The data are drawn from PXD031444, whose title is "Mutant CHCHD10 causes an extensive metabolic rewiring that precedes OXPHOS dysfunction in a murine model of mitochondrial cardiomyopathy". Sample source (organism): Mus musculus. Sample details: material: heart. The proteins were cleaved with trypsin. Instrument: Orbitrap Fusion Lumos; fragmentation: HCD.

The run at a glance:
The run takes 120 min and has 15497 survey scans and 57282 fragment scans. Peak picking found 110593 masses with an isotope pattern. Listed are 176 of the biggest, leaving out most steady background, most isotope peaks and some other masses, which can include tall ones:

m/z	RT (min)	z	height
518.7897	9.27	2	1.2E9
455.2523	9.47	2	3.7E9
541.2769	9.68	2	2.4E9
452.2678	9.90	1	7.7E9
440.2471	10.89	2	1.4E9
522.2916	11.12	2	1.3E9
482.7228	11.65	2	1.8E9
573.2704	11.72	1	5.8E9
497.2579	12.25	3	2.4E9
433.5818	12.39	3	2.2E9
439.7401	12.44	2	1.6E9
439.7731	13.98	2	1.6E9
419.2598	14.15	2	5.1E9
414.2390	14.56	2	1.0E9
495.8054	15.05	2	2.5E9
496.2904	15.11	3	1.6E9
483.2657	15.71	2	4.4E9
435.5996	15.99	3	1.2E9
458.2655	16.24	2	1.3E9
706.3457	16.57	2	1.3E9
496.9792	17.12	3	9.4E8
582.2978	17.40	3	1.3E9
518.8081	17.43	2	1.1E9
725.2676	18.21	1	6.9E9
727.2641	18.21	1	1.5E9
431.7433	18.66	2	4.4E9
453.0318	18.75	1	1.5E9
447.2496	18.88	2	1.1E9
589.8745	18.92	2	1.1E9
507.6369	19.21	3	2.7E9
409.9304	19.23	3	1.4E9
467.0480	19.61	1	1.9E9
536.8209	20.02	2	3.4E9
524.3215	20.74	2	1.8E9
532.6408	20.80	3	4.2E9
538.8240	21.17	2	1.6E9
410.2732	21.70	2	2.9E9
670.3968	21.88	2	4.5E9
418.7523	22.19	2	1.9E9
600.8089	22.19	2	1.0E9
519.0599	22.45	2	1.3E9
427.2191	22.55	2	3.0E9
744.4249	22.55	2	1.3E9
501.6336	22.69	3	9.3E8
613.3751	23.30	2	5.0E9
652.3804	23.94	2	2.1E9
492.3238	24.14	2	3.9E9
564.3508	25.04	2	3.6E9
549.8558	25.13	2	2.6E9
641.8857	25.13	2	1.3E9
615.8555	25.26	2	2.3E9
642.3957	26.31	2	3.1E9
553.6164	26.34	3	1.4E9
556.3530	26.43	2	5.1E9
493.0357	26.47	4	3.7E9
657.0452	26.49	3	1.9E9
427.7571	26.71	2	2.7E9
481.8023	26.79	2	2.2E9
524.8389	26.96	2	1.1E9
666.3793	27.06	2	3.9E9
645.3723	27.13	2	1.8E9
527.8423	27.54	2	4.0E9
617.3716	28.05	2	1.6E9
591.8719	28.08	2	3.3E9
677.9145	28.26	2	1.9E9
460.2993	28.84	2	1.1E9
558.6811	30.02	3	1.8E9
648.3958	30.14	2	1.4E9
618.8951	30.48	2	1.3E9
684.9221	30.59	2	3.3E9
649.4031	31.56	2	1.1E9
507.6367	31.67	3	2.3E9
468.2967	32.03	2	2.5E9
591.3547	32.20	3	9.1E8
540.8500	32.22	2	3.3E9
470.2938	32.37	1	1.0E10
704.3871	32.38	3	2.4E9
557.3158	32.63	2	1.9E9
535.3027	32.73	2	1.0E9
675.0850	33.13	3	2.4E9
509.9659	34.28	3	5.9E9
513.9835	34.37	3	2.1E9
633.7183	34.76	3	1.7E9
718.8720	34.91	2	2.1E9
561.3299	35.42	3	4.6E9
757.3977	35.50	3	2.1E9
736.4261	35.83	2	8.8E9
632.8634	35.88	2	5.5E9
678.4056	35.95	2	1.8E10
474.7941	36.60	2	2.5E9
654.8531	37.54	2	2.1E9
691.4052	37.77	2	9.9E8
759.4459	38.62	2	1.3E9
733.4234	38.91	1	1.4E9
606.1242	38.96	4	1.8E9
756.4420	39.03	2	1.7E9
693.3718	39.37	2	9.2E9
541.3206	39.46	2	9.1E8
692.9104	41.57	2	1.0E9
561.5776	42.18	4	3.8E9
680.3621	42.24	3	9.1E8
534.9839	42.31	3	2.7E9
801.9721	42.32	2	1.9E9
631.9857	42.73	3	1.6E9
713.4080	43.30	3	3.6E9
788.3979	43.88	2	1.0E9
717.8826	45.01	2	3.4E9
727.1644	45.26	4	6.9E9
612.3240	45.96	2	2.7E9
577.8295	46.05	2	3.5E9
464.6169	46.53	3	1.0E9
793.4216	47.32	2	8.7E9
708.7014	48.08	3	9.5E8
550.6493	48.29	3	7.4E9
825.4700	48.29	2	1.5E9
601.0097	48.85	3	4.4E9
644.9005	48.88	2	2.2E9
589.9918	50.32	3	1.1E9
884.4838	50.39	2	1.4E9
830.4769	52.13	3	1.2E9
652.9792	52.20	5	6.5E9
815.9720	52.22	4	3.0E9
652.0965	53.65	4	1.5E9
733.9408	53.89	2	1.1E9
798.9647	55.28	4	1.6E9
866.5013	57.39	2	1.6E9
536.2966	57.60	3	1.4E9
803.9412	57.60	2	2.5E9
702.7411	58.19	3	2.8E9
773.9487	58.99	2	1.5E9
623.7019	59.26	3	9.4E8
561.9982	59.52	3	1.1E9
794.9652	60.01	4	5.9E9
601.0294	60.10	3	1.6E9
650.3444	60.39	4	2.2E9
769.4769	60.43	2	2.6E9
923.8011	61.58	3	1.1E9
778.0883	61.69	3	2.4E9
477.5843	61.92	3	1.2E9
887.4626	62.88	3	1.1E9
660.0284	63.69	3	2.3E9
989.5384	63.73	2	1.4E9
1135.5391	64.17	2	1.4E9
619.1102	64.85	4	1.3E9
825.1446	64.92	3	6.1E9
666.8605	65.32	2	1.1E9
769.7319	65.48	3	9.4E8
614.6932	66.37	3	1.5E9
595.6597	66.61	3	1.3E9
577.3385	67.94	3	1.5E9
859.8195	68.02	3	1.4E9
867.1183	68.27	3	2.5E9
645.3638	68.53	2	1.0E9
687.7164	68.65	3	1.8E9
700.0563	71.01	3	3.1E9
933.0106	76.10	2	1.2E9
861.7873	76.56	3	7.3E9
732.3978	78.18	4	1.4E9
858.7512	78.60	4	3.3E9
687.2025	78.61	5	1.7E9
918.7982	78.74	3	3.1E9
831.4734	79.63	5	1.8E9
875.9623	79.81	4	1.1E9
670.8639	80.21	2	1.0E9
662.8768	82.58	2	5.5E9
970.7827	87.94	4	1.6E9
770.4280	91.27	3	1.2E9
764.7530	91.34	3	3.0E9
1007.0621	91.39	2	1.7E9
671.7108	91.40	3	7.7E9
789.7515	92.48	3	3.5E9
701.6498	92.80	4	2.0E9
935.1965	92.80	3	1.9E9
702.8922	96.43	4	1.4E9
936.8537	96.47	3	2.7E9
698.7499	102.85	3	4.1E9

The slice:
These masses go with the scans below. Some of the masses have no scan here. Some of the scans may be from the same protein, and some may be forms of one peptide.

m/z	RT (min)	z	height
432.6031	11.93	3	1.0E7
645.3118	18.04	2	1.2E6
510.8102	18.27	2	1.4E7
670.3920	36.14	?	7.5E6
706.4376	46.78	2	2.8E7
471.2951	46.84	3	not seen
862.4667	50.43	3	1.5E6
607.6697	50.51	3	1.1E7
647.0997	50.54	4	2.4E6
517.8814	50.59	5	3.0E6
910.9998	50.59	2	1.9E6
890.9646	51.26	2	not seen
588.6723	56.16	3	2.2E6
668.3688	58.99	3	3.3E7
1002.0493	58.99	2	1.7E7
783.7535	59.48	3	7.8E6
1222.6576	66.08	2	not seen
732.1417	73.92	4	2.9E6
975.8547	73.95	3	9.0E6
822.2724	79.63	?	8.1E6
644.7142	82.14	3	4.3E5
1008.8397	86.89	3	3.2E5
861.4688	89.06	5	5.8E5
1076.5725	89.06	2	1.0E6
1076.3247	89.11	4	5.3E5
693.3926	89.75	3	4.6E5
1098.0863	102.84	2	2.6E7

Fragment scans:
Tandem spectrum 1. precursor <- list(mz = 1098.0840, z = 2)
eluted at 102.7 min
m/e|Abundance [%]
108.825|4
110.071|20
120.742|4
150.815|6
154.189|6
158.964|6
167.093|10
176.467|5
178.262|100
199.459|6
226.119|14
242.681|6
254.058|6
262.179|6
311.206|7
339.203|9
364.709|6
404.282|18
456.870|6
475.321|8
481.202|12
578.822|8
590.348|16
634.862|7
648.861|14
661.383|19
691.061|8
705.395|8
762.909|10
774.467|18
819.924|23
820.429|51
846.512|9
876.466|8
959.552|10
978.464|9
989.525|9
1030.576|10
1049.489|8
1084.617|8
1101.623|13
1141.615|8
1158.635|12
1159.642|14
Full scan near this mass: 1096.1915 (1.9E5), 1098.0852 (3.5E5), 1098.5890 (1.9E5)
Peptide: unidentified

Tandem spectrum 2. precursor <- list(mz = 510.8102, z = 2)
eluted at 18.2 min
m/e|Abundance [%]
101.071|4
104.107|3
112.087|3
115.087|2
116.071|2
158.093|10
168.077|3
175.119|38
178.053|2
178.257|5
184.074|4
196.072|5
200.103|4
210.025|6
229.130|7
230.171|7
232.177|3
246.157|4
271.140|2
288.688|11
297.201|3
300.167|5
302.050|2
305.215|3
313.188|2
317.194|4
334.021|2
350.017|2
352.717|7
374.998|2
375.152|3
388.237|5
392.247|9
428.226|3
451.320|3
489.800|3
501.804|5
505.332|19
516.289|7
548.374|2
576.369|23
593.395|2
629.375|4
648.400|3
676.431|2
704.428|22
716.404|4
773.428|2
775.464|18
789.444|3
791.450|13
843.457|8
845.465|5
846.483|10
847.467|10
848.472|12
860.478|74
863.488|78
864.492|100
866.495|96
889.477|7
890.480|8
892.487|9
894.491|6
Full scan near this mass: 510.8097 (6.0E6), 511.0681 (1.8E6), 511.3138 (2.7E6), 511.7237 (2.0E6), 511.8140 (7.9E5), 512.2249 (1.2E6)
Peptide: [+304.2071]-SLAQAAR, 0.99
Source protein: Talin-1 (Tln1, P26039)
Fragment annotation:
101.071  immonium Q
112.087  immonium R-NH3
158.093  y1-NH3+
175.119  y1+
229.130  y2-NH3+
246.157  y2+
271.140  internal AQA
300.167  y3-NH3+
305.215  intact tag
313.188  internal LAQ
317.194  y3+
392.247  b1+
428.226  y4-NH3+
501.804  precursor-H2O++
505.332  b2+
516.289  y5+
548.374  a3+
576.369  b3+
629.375  y6+
676.431  a4+
704.428  b4+
775.464  b5+

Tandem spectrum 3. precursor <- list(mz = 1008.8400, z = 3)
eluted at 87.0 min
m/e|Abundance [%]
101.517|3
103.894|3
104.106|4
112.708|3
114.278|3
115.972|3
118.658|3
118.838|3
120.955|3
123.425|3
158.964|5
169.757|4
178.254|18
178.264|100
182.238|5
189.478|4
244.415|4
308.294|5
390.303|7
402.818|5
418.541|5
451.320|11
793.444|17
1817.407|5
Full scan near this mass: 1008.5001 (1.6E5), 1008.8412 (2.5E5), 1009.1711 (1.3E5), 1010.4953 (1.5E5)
Peptide: no peptide assigned

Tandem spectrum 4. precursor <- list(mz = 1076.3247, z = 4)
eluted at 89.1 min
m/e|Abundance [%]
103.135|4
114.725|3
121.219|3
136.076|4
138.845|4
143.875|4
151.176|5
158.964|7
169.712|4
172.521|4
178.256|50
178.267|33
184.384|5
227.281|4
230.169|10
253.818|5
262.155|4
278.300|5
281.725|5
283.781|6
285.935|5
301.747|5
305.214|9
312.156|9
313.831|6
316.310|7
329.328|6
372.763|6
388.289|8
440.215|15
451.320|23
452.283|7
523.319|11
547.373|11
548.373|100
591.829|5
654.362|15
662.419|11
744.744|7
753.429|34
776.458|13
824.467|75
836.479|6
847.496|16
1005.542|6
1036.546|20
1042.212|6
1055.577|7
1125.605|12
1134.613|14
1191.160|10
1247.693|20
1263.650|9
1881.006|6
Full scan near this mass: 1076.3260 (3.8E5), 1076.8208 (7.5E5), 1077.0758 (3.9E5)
Peptide: [+304.2071]-FAMVAPDVQIEDGK[+304.2071]GTILISSEEGETEANNPK[+304.2071], 0.99
Source protein: SUMO-activating enzyme subunit 2 (Uba2, Q9Z1F9)
Fragment annotation:
305.214  intact tag
312.156  internal PDV
440.215  internal PDVQ
451.320  y1+
452.283  b1+
523.319  b2+
548.373  y2+
654.362  b3+
662.419  y3+
753.429  b4+
776.458  y4+
824.467  b5+
847.496  y5+
1036.546  b7+
1055.577  b14++
1125.605  b16-H2O++
1134.613  b16++
1191.160  b17++
1247.693  b18++

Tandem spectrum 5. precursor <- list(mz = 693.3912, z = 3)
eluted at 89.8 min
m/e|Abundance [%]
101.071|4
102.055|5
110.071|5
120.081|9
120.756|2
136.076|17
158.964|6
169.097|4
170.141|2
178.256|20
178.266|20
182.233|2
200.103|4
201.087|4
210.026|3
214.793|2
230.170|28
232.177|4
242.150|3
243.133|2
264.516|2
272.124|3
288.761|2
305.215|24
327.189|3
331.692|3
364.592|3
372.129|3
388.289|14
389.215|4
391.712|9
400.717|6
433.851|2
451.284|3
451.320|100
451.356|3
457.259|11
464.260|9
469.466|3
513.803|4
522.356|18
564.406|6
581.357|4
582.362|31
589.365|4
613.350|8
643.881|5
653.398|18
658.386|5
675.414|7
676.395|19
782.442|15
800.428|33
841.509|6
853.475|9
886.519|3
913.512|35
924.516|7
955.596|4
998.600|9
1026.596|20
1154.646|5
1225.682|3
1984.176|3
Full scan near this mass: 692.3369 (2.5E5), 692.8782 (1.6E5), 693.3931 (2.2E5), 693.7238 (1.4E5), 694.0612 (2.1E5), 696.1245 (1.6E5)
Peptide: RVAGSVTELIQAAEAMK[+304.2071], 0.99
Source protein: Talin-1 (Tln1, P26039)
Fragment annotation:
101.071  immonium Q
102.055  immonium E
120.081  b2-NH3++
200.103  internal QA
201.087  internal AE
242.150  internal IQ
243.133  internal EL
272.124  internal AAE
305.215  intact tag
327.189  b7-H2O++
391.712  b8-H2O++
400.717  b8++
451.320  y1+
457.259  b9++
513.803  b10++
582.362  y2+
613.350  b12++
653.398  y3+
782.442  y4+
800.428  b8+
853.475  y5+
913.512  b9+
924.516  y6+
998.600  a10+
1026.596  b10+
1154.646  b11+
1225.682  b12+

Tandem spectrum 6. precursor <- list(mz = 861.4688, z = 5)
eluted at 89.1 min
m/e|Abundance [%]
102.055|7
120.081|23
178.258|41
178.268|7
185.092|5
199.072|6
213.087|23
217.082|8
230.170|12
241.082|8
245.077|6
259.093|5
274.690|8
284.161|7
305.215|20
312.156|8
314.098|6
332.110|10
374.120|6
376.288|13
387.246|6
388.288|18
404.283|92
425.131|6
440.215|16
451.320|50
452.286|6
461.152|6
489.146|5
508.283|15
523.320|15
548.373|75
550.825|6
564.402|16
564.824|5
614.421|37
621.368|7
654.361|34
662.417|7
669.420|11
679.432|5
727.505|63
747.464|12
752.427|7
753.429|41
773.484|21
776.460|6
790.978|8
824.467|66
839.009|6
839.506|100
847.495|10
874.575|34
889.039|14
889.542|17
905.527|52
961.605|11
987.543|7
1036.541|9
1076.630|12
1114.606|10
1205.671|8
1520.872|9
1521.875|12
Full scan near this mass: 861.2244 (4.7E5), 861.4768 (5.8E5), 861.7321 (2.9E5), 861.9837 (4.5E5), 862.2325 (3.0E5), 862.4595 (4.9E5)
Peptide: [+304.2071]-FAMVAPDVQIEDGK[+304.2071]GTILISSEEGETEANNPK[+304.2071] selected as M+1, 0.85
Source protein: SUMO-activating enzyme subunit 2 (Uba2, Q9Z1F9)
Fragment annotation:
102.055  immonium E
120.081  immonium F
274.690  y2++
305.215  intact tag
312.156  internal PDV
440.215  internal PDVQ
451.320  y1+
452.286  b1+
523.320  b2+
548.373  y2+
654.361  b3+
662.417  y3+
753.429  b4+
776.460  y4+
824.467  b5+
847.495  y5+
1036.541  b7+

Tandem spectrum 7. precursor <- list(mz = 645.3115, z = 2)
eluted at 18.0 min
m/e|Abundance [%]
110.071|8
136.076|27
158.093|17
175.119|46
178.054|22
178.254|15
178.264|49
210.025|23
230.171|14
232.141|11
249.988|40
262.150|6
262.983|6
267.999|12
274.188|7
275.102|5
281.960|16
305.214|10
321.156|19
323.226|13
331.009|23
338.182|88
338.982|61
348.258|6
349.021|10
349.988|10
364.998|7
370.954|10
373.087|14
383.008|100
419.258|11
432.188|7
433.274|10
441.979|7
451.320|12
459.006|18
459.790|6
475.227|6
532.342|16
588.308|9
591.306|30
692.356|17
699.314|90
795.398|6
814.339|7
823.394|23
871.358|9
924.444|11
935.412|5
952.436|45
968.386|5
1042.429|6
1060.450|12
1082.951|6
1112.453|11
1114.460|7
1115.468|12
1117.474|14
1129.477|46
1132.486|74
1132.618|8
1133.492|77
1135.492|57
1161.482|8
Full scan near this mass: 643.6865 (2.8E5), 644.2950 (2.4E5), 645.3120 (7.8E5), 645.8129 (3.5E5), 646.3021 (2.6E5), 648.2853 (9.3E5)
Peptide: [+304.2071]-NGDTMEYR, 0.99
Source protein: Talin-1 (Tln1, P26039)
Fragment annotation:
136.076  immonium Y
158.093  y1-NH3+
175.119  y1+
305.214  intact tag
321.156  y2-NH3+
338.182  y2+
419.258  b1+
591.306  b3+
692.356  b4+
699.314  y5+
795.398  a5+
814.339  y6+
823.394  b5+
871.358  y7+
924.444  a6+
935.412  b6-NH3+
952.436  b6+

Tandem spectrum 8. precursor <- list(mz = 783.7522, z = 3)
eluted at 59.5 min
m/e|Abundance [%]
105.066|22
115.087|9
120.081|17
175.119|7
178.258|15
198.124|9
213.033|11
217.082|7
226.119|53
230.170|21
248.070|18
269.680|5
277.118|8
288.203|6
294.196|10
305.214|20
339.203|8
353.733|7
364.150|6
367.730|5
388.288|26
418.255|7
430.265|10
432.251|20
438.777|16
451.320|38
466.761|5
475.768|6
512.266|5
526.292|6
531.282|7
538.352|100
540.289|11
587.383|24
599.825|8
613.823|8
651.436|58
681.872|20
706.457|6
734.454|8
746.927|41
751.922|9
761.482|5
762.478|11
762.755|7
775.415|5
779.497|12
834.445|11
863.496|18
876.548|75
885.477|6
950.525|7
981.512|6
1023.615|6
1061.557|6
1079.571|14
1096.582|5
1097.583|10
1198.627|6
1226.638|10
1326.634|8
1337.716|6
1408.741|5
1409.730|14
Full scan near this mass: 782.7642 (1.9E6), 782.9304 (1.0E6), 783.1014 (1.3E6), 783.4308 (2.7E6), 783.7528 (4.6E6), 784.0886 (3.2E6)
Peptide: SC[+57.0215]PGK[+304.2071]FESEFPQISK[+304.2071], 0.99
Source protein: Histidine-rich glycoprotein (Hrg, Q9ESB3)
Fragment annotation:
120.081  immonium F
198.124  internal PQ-CO
217.082  internal ES
226.119  internal PQ
248.070  b2+
269.680  y2++
277.118  internal FE
305.214  intact tag
339.203  internal PQI
364.150  internal FES
430.265  y5-NH3++
438.777  y5++
451.320  y1+
538.352  y2+
587.383  internal PGK[+304.2071]
651.436  y3+
734.454  internal PGK[+304.2071]F
761.482  y4-H2O+
779.497  y4+
834.445  b5+
863.496  internal PGK[+304.2071]FE
876.548  y5+
950.525  internal PGK[+304.2071]FES
981.512  b6+
1023.615  y6+
1326.634  b9+

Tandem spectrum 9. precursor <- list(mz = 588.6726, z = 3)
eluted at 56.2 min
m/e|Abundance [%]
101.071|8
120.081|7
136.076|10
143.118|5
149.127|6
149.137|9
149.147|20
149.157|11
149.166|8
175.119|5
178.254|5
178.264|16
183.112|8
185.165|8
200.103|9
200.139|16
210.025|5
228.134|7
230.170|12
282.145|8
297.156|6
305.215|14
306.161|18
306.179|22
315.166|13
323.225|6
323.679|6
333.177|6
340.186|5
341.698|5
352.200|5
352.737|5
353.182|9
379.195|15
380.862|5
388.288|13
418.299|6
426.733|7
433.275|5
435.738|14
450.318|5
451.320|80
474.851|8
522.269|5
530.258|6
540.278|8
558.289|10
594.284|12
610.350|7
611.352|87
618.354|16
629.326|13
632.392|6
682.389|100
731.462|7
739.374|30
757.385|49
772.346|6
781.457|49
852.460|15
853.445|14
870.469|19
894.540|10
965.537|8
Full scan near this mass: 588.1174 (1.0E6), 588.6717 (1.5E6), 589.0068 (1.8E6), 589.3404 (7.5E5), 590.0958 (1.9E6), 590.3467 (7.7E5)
Peptide: QVAASTAQLLVAC[+57.0215]K[+304.2071], 0.99
Source protein: Talin-1 (Tln1, P26039) (or a close relative)
Fragment annotation:
101.071  a1+
200.103  internal AQ
200.139  a2+
228.134  b2+
282.145  b3-NH3+
305.215  intact tag
306.179  y2++
341.698  y3++
352.200  b4-H2O+
353.182  b4-NH3+
451.320  y1+
540.278  b6-H2O+
558.289  b6+
611.352  y2+
629.326  b7+
682.389  y3+
739.374  b8-H2O+
757.385  b8+
781.457  y4+
852.460  b9-H2O+
853.445  b9-NH3+
870.469  b9+
894.540  y5+
965.537  b10-H2O+

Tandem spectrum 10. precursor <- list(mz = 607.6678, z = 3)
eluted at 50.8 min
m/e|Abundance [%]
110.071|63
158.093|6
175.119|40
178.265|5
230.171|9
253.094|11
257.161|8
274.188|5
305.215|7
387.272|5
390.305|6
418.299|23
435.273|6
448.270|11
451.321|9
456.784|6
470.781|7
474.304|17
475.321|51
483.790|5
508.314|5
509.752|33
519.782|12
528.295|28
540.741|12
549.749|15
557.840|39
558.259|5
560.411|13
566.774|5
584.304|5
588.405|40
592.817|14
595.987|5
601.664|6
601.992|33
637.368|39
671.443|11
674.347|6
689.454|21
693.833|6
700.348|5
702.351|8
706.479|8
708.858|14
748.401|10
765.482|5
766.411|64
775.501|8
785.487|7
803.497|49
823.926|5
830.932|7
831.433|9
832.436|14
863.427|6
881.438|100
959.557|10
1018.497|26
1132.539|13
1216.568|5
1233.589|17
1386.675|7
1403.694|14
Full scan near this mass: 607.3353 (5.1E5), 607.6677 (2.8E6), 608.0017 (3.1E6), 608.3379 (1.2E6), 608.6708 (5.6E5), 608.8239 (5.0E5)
Peptide: [+304.2071]-IGITNHDEYSLVR, 0.99
Source protein: Talin-1 (Tln1, P26039)
Fragment annotation:
110.071  immonium H
158.093  y1-NH3+
175.119  y1+
253.094  internal HD
257.161  y2-NH3+
274.188  y2+
305.215  intact tag
387.272  y3+
390.305  a1+
418.299  b1+
470.781  b6++
474.304  y4+
475.321  b2+
509.752  y8++
519.782  b7-NH3++
528.295  b7++
558.259  y9-NH3++
560.411  a3+
566.774  y9++
584.304  b8-NH3++
588.405  b3+
592.817  b8++
601.664  precursor-H2O+++
601.992  precursor-NH3+++
637.368  y5+
671.443  b4-H2O+
674.347  b9++
689.454  b4+
693.833  y12-NH3++
702.351  y12++
708.858  b10-H2O++
748.401  y6-H2O+
766.411  y6+
775.501  a5+
785.487  b5-H2O+
803.497  b5+
863.427  y7-H2O+
881.438  y7+
1018.497  y8+
1132.539  y9+
1216.568  y10-NH3+
1233.589  y10+
1386.675  y12-NH3+
1403.694  y12+

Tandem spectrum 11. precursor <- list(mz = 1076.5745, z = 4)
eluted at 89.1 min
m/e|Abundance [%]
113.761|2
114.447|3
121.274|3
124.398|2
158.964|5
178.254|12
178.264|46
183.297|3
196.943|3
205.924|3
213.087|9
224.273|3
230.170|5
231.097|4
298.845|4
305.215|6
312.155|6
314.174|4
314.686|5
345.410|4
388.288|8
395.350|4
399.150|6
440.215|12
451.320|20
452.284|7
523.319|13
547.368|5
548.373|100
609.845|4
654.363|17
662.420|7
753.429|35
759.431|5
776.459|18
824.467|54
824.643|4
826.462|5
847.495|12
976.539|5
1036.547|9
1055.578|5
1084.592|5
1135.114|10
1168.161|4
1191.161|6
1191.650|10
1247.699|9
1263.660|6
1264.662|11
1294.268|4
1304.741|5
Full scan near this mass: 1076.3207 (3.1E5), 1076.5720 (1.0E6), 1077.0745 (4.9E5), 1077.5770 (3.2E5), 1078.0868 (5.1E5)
Peptide: [+304.2071]-FAMVAPDVQIEDGK[+304.2071]GTILISSEEGETEANNPK[+304.2071] selected as M+1, 0.90; [+304.2071]-FAMVAPDVQ[+0.9840]IEDGK[+304.2071]GTILISSEEGETEANNPK[+304.2071], 0.05
A deamidated peptide is hard to tell from a heavier isotope of the unmodified one.
Source protein: SUMO-activating enzyme subunit 2 (Uba2, Q9Z1F9)
Fragment annotation for the leading candidate:
213.087  internal PD
231.097  internal ET
305.215  intact tag
312.155  internal PDV
440.215  internal PDVQ
451.320  y1+
452.284  b1+
523.319  b2+
548.373  y2+
654.363  b3+
662.420  y3+
753.429  b4+
759.431  y4-NH3+
776.459  y4+
824.467  b5+
847.495  y5+
976.539  y6+
1036.547  b7+
1055.578  b14++
1191.161  b17++
1247.699  b18++

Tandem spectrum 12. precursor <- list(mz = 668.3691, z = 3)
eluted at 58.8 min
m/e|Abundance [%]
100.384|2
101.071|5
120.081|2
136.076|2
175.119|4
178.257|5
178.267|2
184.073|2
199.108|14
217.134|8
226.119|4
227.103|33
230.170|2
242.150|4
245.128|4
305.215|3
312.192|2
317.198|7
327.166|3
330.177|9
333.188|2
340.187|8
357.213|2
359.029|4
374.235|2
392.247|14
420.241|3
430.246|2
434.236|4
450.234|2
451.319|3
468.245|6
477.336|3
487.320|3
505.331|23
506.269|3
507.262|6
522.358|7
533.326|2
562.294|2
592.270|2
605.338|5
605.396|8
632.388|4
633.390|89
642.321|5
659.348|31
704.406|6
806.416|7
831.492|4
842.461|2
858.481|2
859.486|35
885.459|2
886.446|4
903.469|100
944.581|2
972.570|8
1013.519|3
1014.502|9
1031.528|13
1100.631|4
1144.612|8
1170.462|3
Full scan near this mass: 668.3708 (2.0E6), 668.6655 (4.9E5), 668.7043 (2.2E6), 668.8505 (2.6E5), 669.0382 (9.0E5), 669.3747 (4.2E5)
Peptide: [+304.2071]-SLQPEIQPFPQTASR, 0.99
Source protein: Histidine-rich glycoprotein (Hrg, Q9ESB3)
Fragment annotation:
101.071  immonium Q
120.081  immonium F
175.119  y1+
199.108  internal PE-CO
226.119  internal QP
227.103  internal PE
242.150  internal LQ
245.128  y2-NH3+
305.215  intact tag
327.166  internal PQT
330.177  y6++
333.188  y3+
340.187  internal PEI
392.247  b1+
434.236  y4+
468.245  internal LQPE
477.336  a2+
487.320  b2-H2O+
505.331  b2+
507.262  y9-H2O++
562.294  y5+
605.396  a3+
633.390  b3+
642.321  y6-NH3+
659.348  y6+
806.416  y7+
831.492  a5+
842.461  b5-NH3+
859.486  b5+
885.459  y8-H2O+
886.446  y8-NH3+
903.469  y8+
972.570  b6+
1013.519  y9-H2O+
1014.502  y9-NH3+
1031.528  y9+
1100.631  b7+
1144.612  y10+

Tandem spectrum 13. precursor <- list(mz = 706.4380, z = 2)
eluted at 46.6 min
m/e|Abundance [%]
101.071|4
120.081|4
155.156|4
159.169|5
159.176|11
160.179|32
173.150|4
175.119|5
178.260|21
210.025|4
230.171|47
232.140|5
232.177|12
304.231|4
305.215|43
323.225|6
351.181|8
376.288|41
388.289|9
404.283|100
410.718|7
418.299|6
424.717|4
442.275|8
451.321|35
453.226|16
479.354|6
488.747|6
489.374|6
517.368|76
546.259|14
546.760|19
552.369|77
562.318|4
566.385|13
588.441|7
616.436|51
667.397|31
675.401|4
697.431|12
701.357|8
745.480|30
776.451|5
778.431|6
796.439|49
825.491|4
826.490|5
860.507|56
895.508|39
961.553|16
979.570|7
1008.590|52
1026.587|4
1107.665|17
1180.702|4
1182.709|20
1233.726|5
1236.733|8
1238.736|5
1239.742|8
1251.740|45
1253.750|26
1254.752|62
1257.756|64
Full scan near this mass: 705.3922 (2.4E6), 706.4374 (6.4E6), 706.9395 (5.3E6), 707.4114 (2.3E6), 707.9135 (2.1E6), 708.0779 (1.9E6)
Peptide: [+304.2071]-VLVEDTK[+304.2071], 0.99
Source protein: Talin-1 (Tln1, P26039)
Fragment annotation:
305.215  intact tag
376.288  a1+
404.283  b1+
451.321  y1+
489.374  a2+
517.368  b2+
552.369  y2+
588.441  a3+
616.436  b3+
667.397  y3+
697.431  precursor-H2O++
745.480  b4+
778.431  y4-H2O+
796.439  y4+
860.507  b5+
895.508  y5+
961.553  b6+
1008.590  y6+

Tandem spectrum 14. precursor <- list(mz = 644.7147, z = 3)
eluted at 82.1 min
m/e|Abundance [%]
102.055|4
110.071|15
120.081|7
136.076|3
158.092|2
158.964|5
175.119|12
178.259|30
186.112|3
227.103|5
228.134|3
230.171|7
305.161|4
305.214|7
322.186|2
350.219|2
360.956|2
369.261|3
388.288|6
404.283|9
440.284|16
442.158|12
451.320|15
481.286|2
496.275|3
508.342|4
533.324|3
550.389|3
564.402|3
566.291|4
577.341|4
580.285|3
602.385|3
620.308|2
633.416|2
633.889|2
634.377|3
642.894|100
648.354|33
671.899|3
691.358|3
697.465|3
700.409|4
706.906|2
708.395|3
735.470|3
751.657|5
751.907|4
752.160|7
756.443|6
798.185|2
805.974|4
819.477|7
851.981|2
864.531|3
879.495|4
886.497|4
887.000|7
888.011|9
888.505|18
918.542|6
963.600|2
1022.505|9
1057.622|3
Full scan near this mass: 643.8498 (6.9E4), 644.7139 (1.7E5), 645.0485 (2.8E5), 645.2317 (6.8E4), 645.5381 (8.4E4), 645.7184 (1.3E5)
Peptide: [+304.2071]-VEDPIRVGEIVVFR, 0.99
Source protein: Signal peptidase complex catalytic subunit SEC11A (Sec11a, Q9R0P6)
Fragment annotation:
102.055  immonium E
120.081  immonium F
158.092  y1-NH3+
175.119  y1+
305.161  y2-NH3+
305.214  intact tag
322.186  y2+
369.261  internal IRV
404.283  b1+
533.324  b2+
577.341  b8-NH3++
633.416  y5+
633.889  y11-H2O++
634.377  y11-NH3++
642.894  y11++
648.354  b3+
700.409  y12++
706.906  b10++
756.443  b11++
805.974  b12++
819.477  y7+
918.542  y8+
1057.622  y9-NH3+

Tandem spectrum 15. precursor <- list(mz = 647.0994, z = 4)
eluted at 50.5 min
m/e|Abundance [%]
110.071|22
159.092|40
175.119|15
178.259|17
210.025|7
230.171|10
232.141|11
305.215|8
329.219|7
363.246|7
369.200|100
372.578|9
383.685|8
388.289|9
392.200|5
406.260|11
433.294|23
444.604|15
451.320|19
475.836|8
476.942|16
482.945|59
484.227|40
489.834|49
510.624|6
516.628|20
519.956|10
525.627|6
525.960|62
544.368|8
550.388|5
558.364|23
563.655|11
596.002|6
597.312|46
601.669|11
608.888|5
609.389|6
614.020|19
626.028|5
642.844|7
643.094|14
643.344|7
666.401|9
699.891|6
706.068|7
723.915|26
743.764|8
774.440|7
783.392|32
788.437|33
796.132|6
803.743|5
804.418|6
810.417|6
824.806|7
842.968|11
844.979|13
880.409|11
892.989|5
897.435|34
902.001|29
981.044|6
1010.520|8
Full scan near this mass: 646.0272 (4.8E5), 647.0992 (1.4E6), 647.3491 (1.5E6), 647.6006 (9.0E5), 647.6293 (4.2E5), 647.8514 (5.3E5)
Peptide: [+304.2071]-QK[+304.2071]LHTDDELNWLDHGR, 0.99
Source protein: Talin-1 (Tln1, P26039)
Fragment annotation:
110.071  immonium H
159.092  immonium W
175.119  y1+
232.141  y2+
305.215  intact tag
369.200  y3+
372.578  b4+++
383.685  y6-NH3++
392.200  y6++
406.260  b5+++
433.294  b2++
444.604  b6+++
482.945  b7+++
484.227  y4+
489.834  b3++
525.960  b8+++
558.364  b4++
563.655  b9+++
597.312  y5+
601.669  b10+++
608.888  b5++
609.389  b5++ isotope
642.844  precursor-NH3++++
643.094  precursor-NH3++++ isotope
643.344  precursor-NH3++++ 2nd isotope
666.401  b6++
723.915  b7++
783.392  y6+
788.437  b8++
844.979  b9++
880.409  y7-NH3+
892.989  b10-H2O++
897.435  y7+
902.001  b10++
1010.520  y8+

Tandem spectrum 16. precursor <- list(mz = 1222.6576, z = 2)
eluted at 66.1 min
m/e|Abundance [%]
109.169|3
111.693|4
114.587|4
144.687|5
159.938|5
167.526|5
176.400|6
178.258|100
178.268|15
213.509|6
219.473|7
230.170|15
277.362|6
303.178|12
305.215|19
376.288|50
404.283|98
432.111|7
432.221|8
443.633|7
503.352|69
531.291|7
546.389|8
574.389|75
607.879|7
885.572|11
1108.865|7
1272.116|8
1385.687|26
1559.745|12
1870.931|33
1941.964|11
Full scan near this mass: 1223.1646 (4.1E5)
Peptide: [+304.2071]-VVAPTISSPVC[+57.0215]QEQLVEAGR, 0.90
Source protein: Talin-1 (Tln1, P26039)
Fragment annotation:
303.178  y3+
305.215  intact tag
376.288  a1+
404.283  b1+
432.221  y4+
503.352  b2+
531.291  y5+
546.389  a3+
574.389  b3+
885.572  b6+
1385.687  y12+
1559.745  y14+
1870.931  y17+
1941.964  y18+

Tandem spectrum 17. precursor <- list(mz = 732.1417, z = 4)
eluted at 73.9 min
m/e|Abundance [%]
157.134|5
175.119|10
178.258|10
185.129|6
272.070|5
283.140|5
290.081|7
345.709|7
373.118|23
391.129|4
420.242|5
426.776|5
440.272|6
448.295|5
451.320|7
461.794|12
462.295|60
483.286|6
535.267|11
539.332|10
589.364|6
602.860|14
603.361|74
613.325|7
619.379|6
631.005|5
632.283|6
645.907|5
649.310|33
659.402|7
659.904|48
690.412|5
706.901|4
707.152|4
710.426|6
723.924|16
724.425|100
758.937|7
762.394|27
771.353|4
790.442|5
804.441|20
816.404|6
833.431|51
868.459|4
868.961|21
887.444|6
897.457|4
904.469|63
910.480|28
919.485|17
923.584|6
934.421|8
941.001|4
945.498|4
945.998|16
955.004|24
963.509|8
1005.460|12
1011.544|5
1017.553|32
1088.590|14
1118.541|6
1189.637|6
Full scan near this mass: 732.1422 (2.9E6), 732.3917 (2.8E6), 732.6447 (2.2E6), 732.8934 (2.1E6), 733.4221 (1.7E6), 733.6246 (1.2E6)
Peptide: [+304.2071]-DK[+304.2071]APGQLEC[+57.0215]ETAIAALNSC[+57.0215]LR, 0.99
Source protein: Talin-1 (Tln1, P26039)
Fragment annotation:
157.134  internal AI-CO
175.119  y1+
185.129  internal AI
272.070  internal EC[+57.0215]-H2O
283.140  internal PGQ
290.081  internal EC[+57.0215]
373.118  internal C[+57.0215]ET-H2O
391.129  internal C[+57.0215]ET
420.242  b1+
426.776  b2++
462.295  b3++
535.267  y4+
539.332  b5++
603.361  b6++
632.283  y5-NH3+
649.310  y5+
659.904  b7++
724.425  b8++
762.394  y6+
804.441  b9++
816.404  y7-NH3+
833.431  y7+
868.961  b10++
887.444  y8-NH3+
904.469  y8+
910.480  b11-H2O++
919.485  b11++
923.584  b3+
945.998  b12-H2O++
955.004  b12++
1011.544  b13++
1017.553  y9+
1088.590  y10+
1189.637  y11+

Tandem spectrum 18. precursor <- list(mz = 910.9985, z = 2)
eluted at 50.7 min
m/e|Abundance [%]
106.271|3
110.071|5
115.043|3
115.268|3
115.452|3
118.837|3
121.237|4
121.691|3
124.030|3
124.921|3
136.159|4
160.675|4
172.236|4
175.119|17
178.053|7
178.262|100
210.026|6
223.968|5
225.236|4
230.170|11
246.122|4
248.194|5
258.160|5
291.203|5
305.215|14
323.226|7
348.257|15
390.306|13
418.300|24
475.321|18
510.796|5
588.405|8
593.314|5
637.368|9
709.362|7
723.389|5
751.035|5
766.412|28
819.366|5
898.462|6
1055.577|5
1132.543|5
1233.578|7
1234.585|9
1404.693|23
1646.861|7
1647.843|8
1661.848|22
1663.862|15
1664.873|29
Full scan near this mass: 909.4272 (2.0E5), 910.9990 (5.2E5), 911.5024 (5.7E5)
The same neutral mass as scan 10, at another charge and at about the same time. Recurring here: that scan's b1+, b2+, b3+, y1+, y5+, y6+, y9+ and y10+.
Peptide: [+304.2071]-IGITNHDEYSLVR, 0.99
Source protein: Talin-1 (Tln1, P26039)
Fragment annotation:
110.071  immonium H
175.119  y1+
305.215  intact tag
390.306  a1+
418.300  b1+
475.321  b2+
588.405  b3+
637.368  y5+
766.412  y6+
1055.577  b7+
1132.543  y9+
1233.578  y10+
1234.585  y10+ isotope
1646.861  b12+

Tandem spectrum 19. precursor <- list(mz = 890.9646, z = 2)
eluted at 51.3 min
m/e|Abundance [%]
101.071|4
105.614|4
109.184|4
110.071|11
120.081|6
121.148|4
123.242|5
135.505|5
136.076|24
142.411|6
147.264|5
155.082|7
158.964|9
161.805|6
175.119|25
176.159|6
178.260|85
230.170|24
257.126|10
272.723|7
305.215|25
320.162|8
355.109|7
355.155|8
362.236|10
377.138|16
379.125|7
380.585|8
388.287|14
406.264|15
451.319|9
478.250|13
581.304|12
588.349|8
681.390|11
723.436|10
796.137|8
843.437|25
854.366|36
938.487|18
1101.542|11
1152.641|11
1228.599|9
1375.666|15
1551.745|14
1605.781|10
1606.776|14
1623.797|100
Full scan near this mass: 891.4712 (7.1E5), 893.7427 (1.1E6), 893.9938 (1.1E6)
Peptide: [+304.2071]-TFQQEYVYGVSR, 0.99
Source protein: V-set and immunoglobulin domain containing 4 (Vsig4, F6TUL9)
Fragment annotation:
101.071  immonium Q
120.081  immonium F
136.076  immonium Y
175.119  y1+
305.215  intact tag
320.162  internal VYG
406.264  b1+
581.304  y5+
681.390  b3+
843.437  y7+
938.487  b5+
1228.599  y10+
1375.666  y11+

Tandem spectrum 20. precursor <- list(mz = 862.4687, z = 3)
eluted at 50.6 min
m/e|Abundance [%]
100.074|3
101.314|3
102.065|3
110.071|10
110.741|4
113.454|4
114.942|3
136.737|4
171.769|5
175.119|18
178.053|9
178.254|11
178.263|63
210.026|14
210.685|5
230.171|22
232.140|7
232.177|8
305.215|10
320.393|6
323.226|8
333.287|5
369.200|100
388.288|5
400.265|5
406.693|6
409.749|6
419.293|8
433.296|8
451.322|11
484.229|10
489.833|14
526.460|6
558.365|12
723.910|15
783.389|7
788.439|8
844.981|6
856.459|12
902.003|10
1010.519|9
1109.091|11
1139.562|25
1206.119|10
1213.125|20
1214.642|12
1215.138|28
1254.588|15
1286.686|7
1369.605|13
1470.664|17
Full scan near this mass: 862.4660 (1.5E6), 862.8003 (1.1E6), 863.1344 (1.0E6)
The same neutral mass as scan 15, at another charge and at about the same time. Shared peaks include that scan's b9++, b10++, y1+, y2+, y3+, y4+, y6+ and y8+.
Peptide: [+304.2071]-QK[+304.2071]LHTDDELNWLDHGR, 0.90
Source protein: Talin-1 (Tln1, P26039)
Fragment annotation:
110.071  immonium H
175.119  y1+
232.140  y2+
305.215  intact tag
369.200  y3+
433.296  b2++
484.229  y4+
489.833  b3++
558.365  b4++
723.910  b7++
783.389  y6+
788.439  b8++
844.981  b9++
856.459  precursor-H2O+++
902.003  b10++
1010.519  y8+
1109.091  b13++
1139.562  y9+
1206.119  b15++
1254.588  y10+
1369.605  y11+
1470.664  y12+

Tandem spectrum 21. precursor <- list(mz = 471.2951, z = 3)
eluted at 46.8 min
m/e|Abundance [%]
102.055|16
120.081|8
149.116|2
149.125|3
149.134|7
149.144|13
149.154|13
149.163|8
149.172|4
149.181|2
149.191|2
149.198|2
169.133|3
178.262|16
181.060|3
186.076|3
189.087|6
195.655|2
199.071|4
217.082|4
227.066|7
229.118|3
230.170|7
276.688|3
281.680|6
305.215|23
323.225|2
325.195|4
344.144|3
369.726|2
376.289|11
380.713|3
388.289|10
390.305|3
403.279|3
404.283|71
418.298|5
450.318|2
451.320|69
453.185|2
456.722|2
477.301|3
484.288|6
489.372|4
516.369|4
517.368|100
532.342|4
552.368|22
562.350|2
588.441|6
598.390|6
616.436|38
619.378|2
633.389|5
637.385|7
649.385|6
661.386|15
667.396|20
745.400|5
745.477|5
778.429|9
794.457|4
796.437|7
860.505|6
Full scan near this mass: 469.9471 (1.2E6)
Same neutral mass as scan 13, in a different charge state and at about the same time. The peaks in common include scan 13's b2+, b3+, b4+, b5+, y1+, y2+, y3+ and y4+.
Peptide: [+304.2071]-VLVEDTK[+304.2071], 0.99
Source protein: Talin-1 (Tln1, P26039)
Fragment annotation:
102.055  immonium E
189.087  internal DT-CO
199.071  internal DT-H2O
217.082  internal DT
229.118  internal VE
276.688  y2++
305.215  intact tag
325.195  y3-H2O++
344.144  internal VED
376.289  a1+
404.283  b1+
451.320  y1+
489.372  a2+
517.368  b2+
552.368  y2+
588.441  a3+
616.436  b3+
649.385  y3-H2O+
667.396  y3+
745.477  b4+
778.429  y4-H2O+
796.437  y4+
860.505  b5+

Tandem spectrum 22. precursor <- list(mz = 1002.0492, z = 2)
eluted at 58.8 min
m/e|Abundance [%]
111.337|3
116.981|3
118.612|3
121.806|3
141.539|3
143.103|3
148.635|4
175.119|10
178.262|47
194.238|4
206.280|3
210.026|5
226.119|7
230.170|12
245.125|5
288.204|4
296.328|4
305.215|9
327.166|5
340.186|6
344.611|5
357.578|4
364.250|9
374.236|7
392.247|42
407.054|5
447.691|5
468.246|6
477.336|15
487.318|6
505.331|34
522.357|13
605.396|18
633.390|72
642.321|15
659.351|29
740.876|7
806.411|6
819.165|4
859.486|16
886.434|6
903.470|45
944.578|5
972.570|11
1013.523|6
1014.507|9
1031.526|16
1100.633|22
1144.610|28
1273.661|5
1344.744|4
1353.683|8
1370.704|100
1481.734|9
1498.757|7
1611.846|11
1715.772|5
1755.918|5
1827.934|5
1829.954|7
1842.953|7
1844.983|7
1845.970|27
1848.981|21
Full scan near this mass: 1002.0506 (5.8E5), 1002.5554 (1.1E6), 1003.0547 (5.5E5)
Same neutral mass as scan 12, in a different charge state and at about the same time. The peaks in common include that scan's b6+, b7+, y1+, y6+, y7+, y8+, y9+ and y10+.
Peptide: [+304.2071]-SLQPEIQPFPQTASR, 0.99
Source protein: Histidine-rich glycoprotein (Hrg, Q9ESB3)
Fragment annotation:
175.119  y1+
226.119  internal QP
245.125  y2-NH3+
305.215  intact tag
327.166  internal PQT
340.186  internal PEI
364.250  a1+
392.247  b1+
468.246  internal LQPE
477.336  a2+
487.318  b2-H2O+
505.331  b2+
605.396  a3+
633.390  b3+
642.321  y6-NH3+
659.351  y6+
740.876  y13-H2O++
806.411  y7+
859.486  b5+
886.434  y8-NH3+
903.470  y8+
944.578  a6+
972.570  b6+
1013.523  y9-H2O+
1014.507  y9-NH3+
1031.526  y9+
1100.633  b7+
1144.610  y10+
1273.661  y11+
1344.744  b9+
1353.683  y12-NH3+
1370.704  y12+
1481.734  y13-NH3+
1498.757  y13+
1611.846  y14+

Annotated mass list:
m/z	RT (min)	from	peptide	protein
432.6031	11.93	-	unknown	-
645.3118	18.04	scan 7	[+304.2071]-NGDTMEYR	Tln1
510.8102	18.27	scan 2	[+304.2071]-SLAQAAR	Tln1
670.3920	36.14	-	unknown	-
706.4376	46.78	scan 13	[+304.2071]-VLVEDTK[+304.2071]	Tln1
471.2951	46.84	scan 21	[+304.2071]-VLVEDTK[+304.2071]	Tln1
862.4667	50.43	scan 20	[+304.2071]-QK[+304.2071]LHTDDELNWLDHGR	Tln1
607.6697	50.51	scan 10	[+304.2071]-IGITNHDEYSLVR	Tln1
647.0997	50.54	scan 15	[+304.2071]-QK[+304.2071]LHTDDELNWLDHGR	Tln1
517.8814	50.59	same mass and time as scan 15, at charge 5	[+304.2071]-QK[+304.2071]LHTDDELNWLDHGR	Tln1
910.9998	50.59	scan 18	[+304.2071]-IGITNHDEYSLVR	Tln1
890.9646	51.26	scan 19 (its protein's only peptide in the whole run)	[+304.2071]-TFQQEYVYGVSR	Vsig4 (rests on one peptide)
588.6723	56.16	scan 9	QVAASTAQLLVAC[+57.0215]K[+304.2071]	Tln1 (or a close relative)
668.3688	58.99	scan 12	[+304.2071]-SLQPEIQPFPQTASR	Hrg
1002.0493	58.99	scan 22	[+304.2071]-SLQPEIQPFPQTASR	Hrg
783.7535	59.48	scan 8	SC[+57.0215]PGK[+304.2071]FESEFPQISK[+304.2071]	Hrg
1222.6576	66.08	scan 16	[+304.2071]-VVAPTISSPVC[+57.0215]QEQLVEAGR	Tln1
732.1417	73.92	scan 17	[+304.2071]-DK[+304.2071]APGQLEC[+57.0215]ETAIAALNSC[+57.0215]LR	Tln1
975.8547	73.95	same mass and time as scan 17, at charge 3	[+304.2071]-DK[+304.2071]APGQLEC[+57.0215]ETAIAALNSC[+57.0215]LR	Tln1
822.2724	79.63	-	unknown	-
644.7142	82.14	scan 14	[+304.2071]-VEDPIRVGEIVVFR	Sec11a
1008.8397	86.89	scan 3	unknown	-
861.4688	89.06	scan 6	[+304.2071]-FAMVAPDVQIEDGK[+304.2071]GTILISSEEGETEANNPK[+304.2071] selected as M+1	Uba2
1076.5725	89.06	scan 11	[+304.2071]-FAMVAPDVQIEDGK[+304.2071]GTILISSEEGETEANNPK[+304.2071] selected as M+1	Uba2
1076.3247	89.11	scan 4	[+304.2071]-FAMVAPDVQIEDGK[+304.2071]GTILISSEEGETEANNPK[+304.2071]	Uba2
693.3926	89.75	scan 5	RVAGSVTELIQAAEAMK[+304.2071]	Tln1
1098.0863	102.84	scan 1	unknown	-

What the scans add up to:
- Scans 2, 5, 7, 9, 10, 13, 15, 16, 17, 18, 20 and 21: 9 peptides of Talin-1 (Tln1, P26039). These scans cover residues 75-82, 119-131, 163-178, 722-741, 1130-1136, 1653-1673, 2025-2031, 2275-2291 and 2430-2443 of its 2541 residues. 1 of the peptides could also come from a close relative.
- Scans 8, 12 and 22: 2 peptides of Histidine-rich glycoprotein (Hrg, Q9ESB3). These scans cover residues 488-517 of its 525 residues.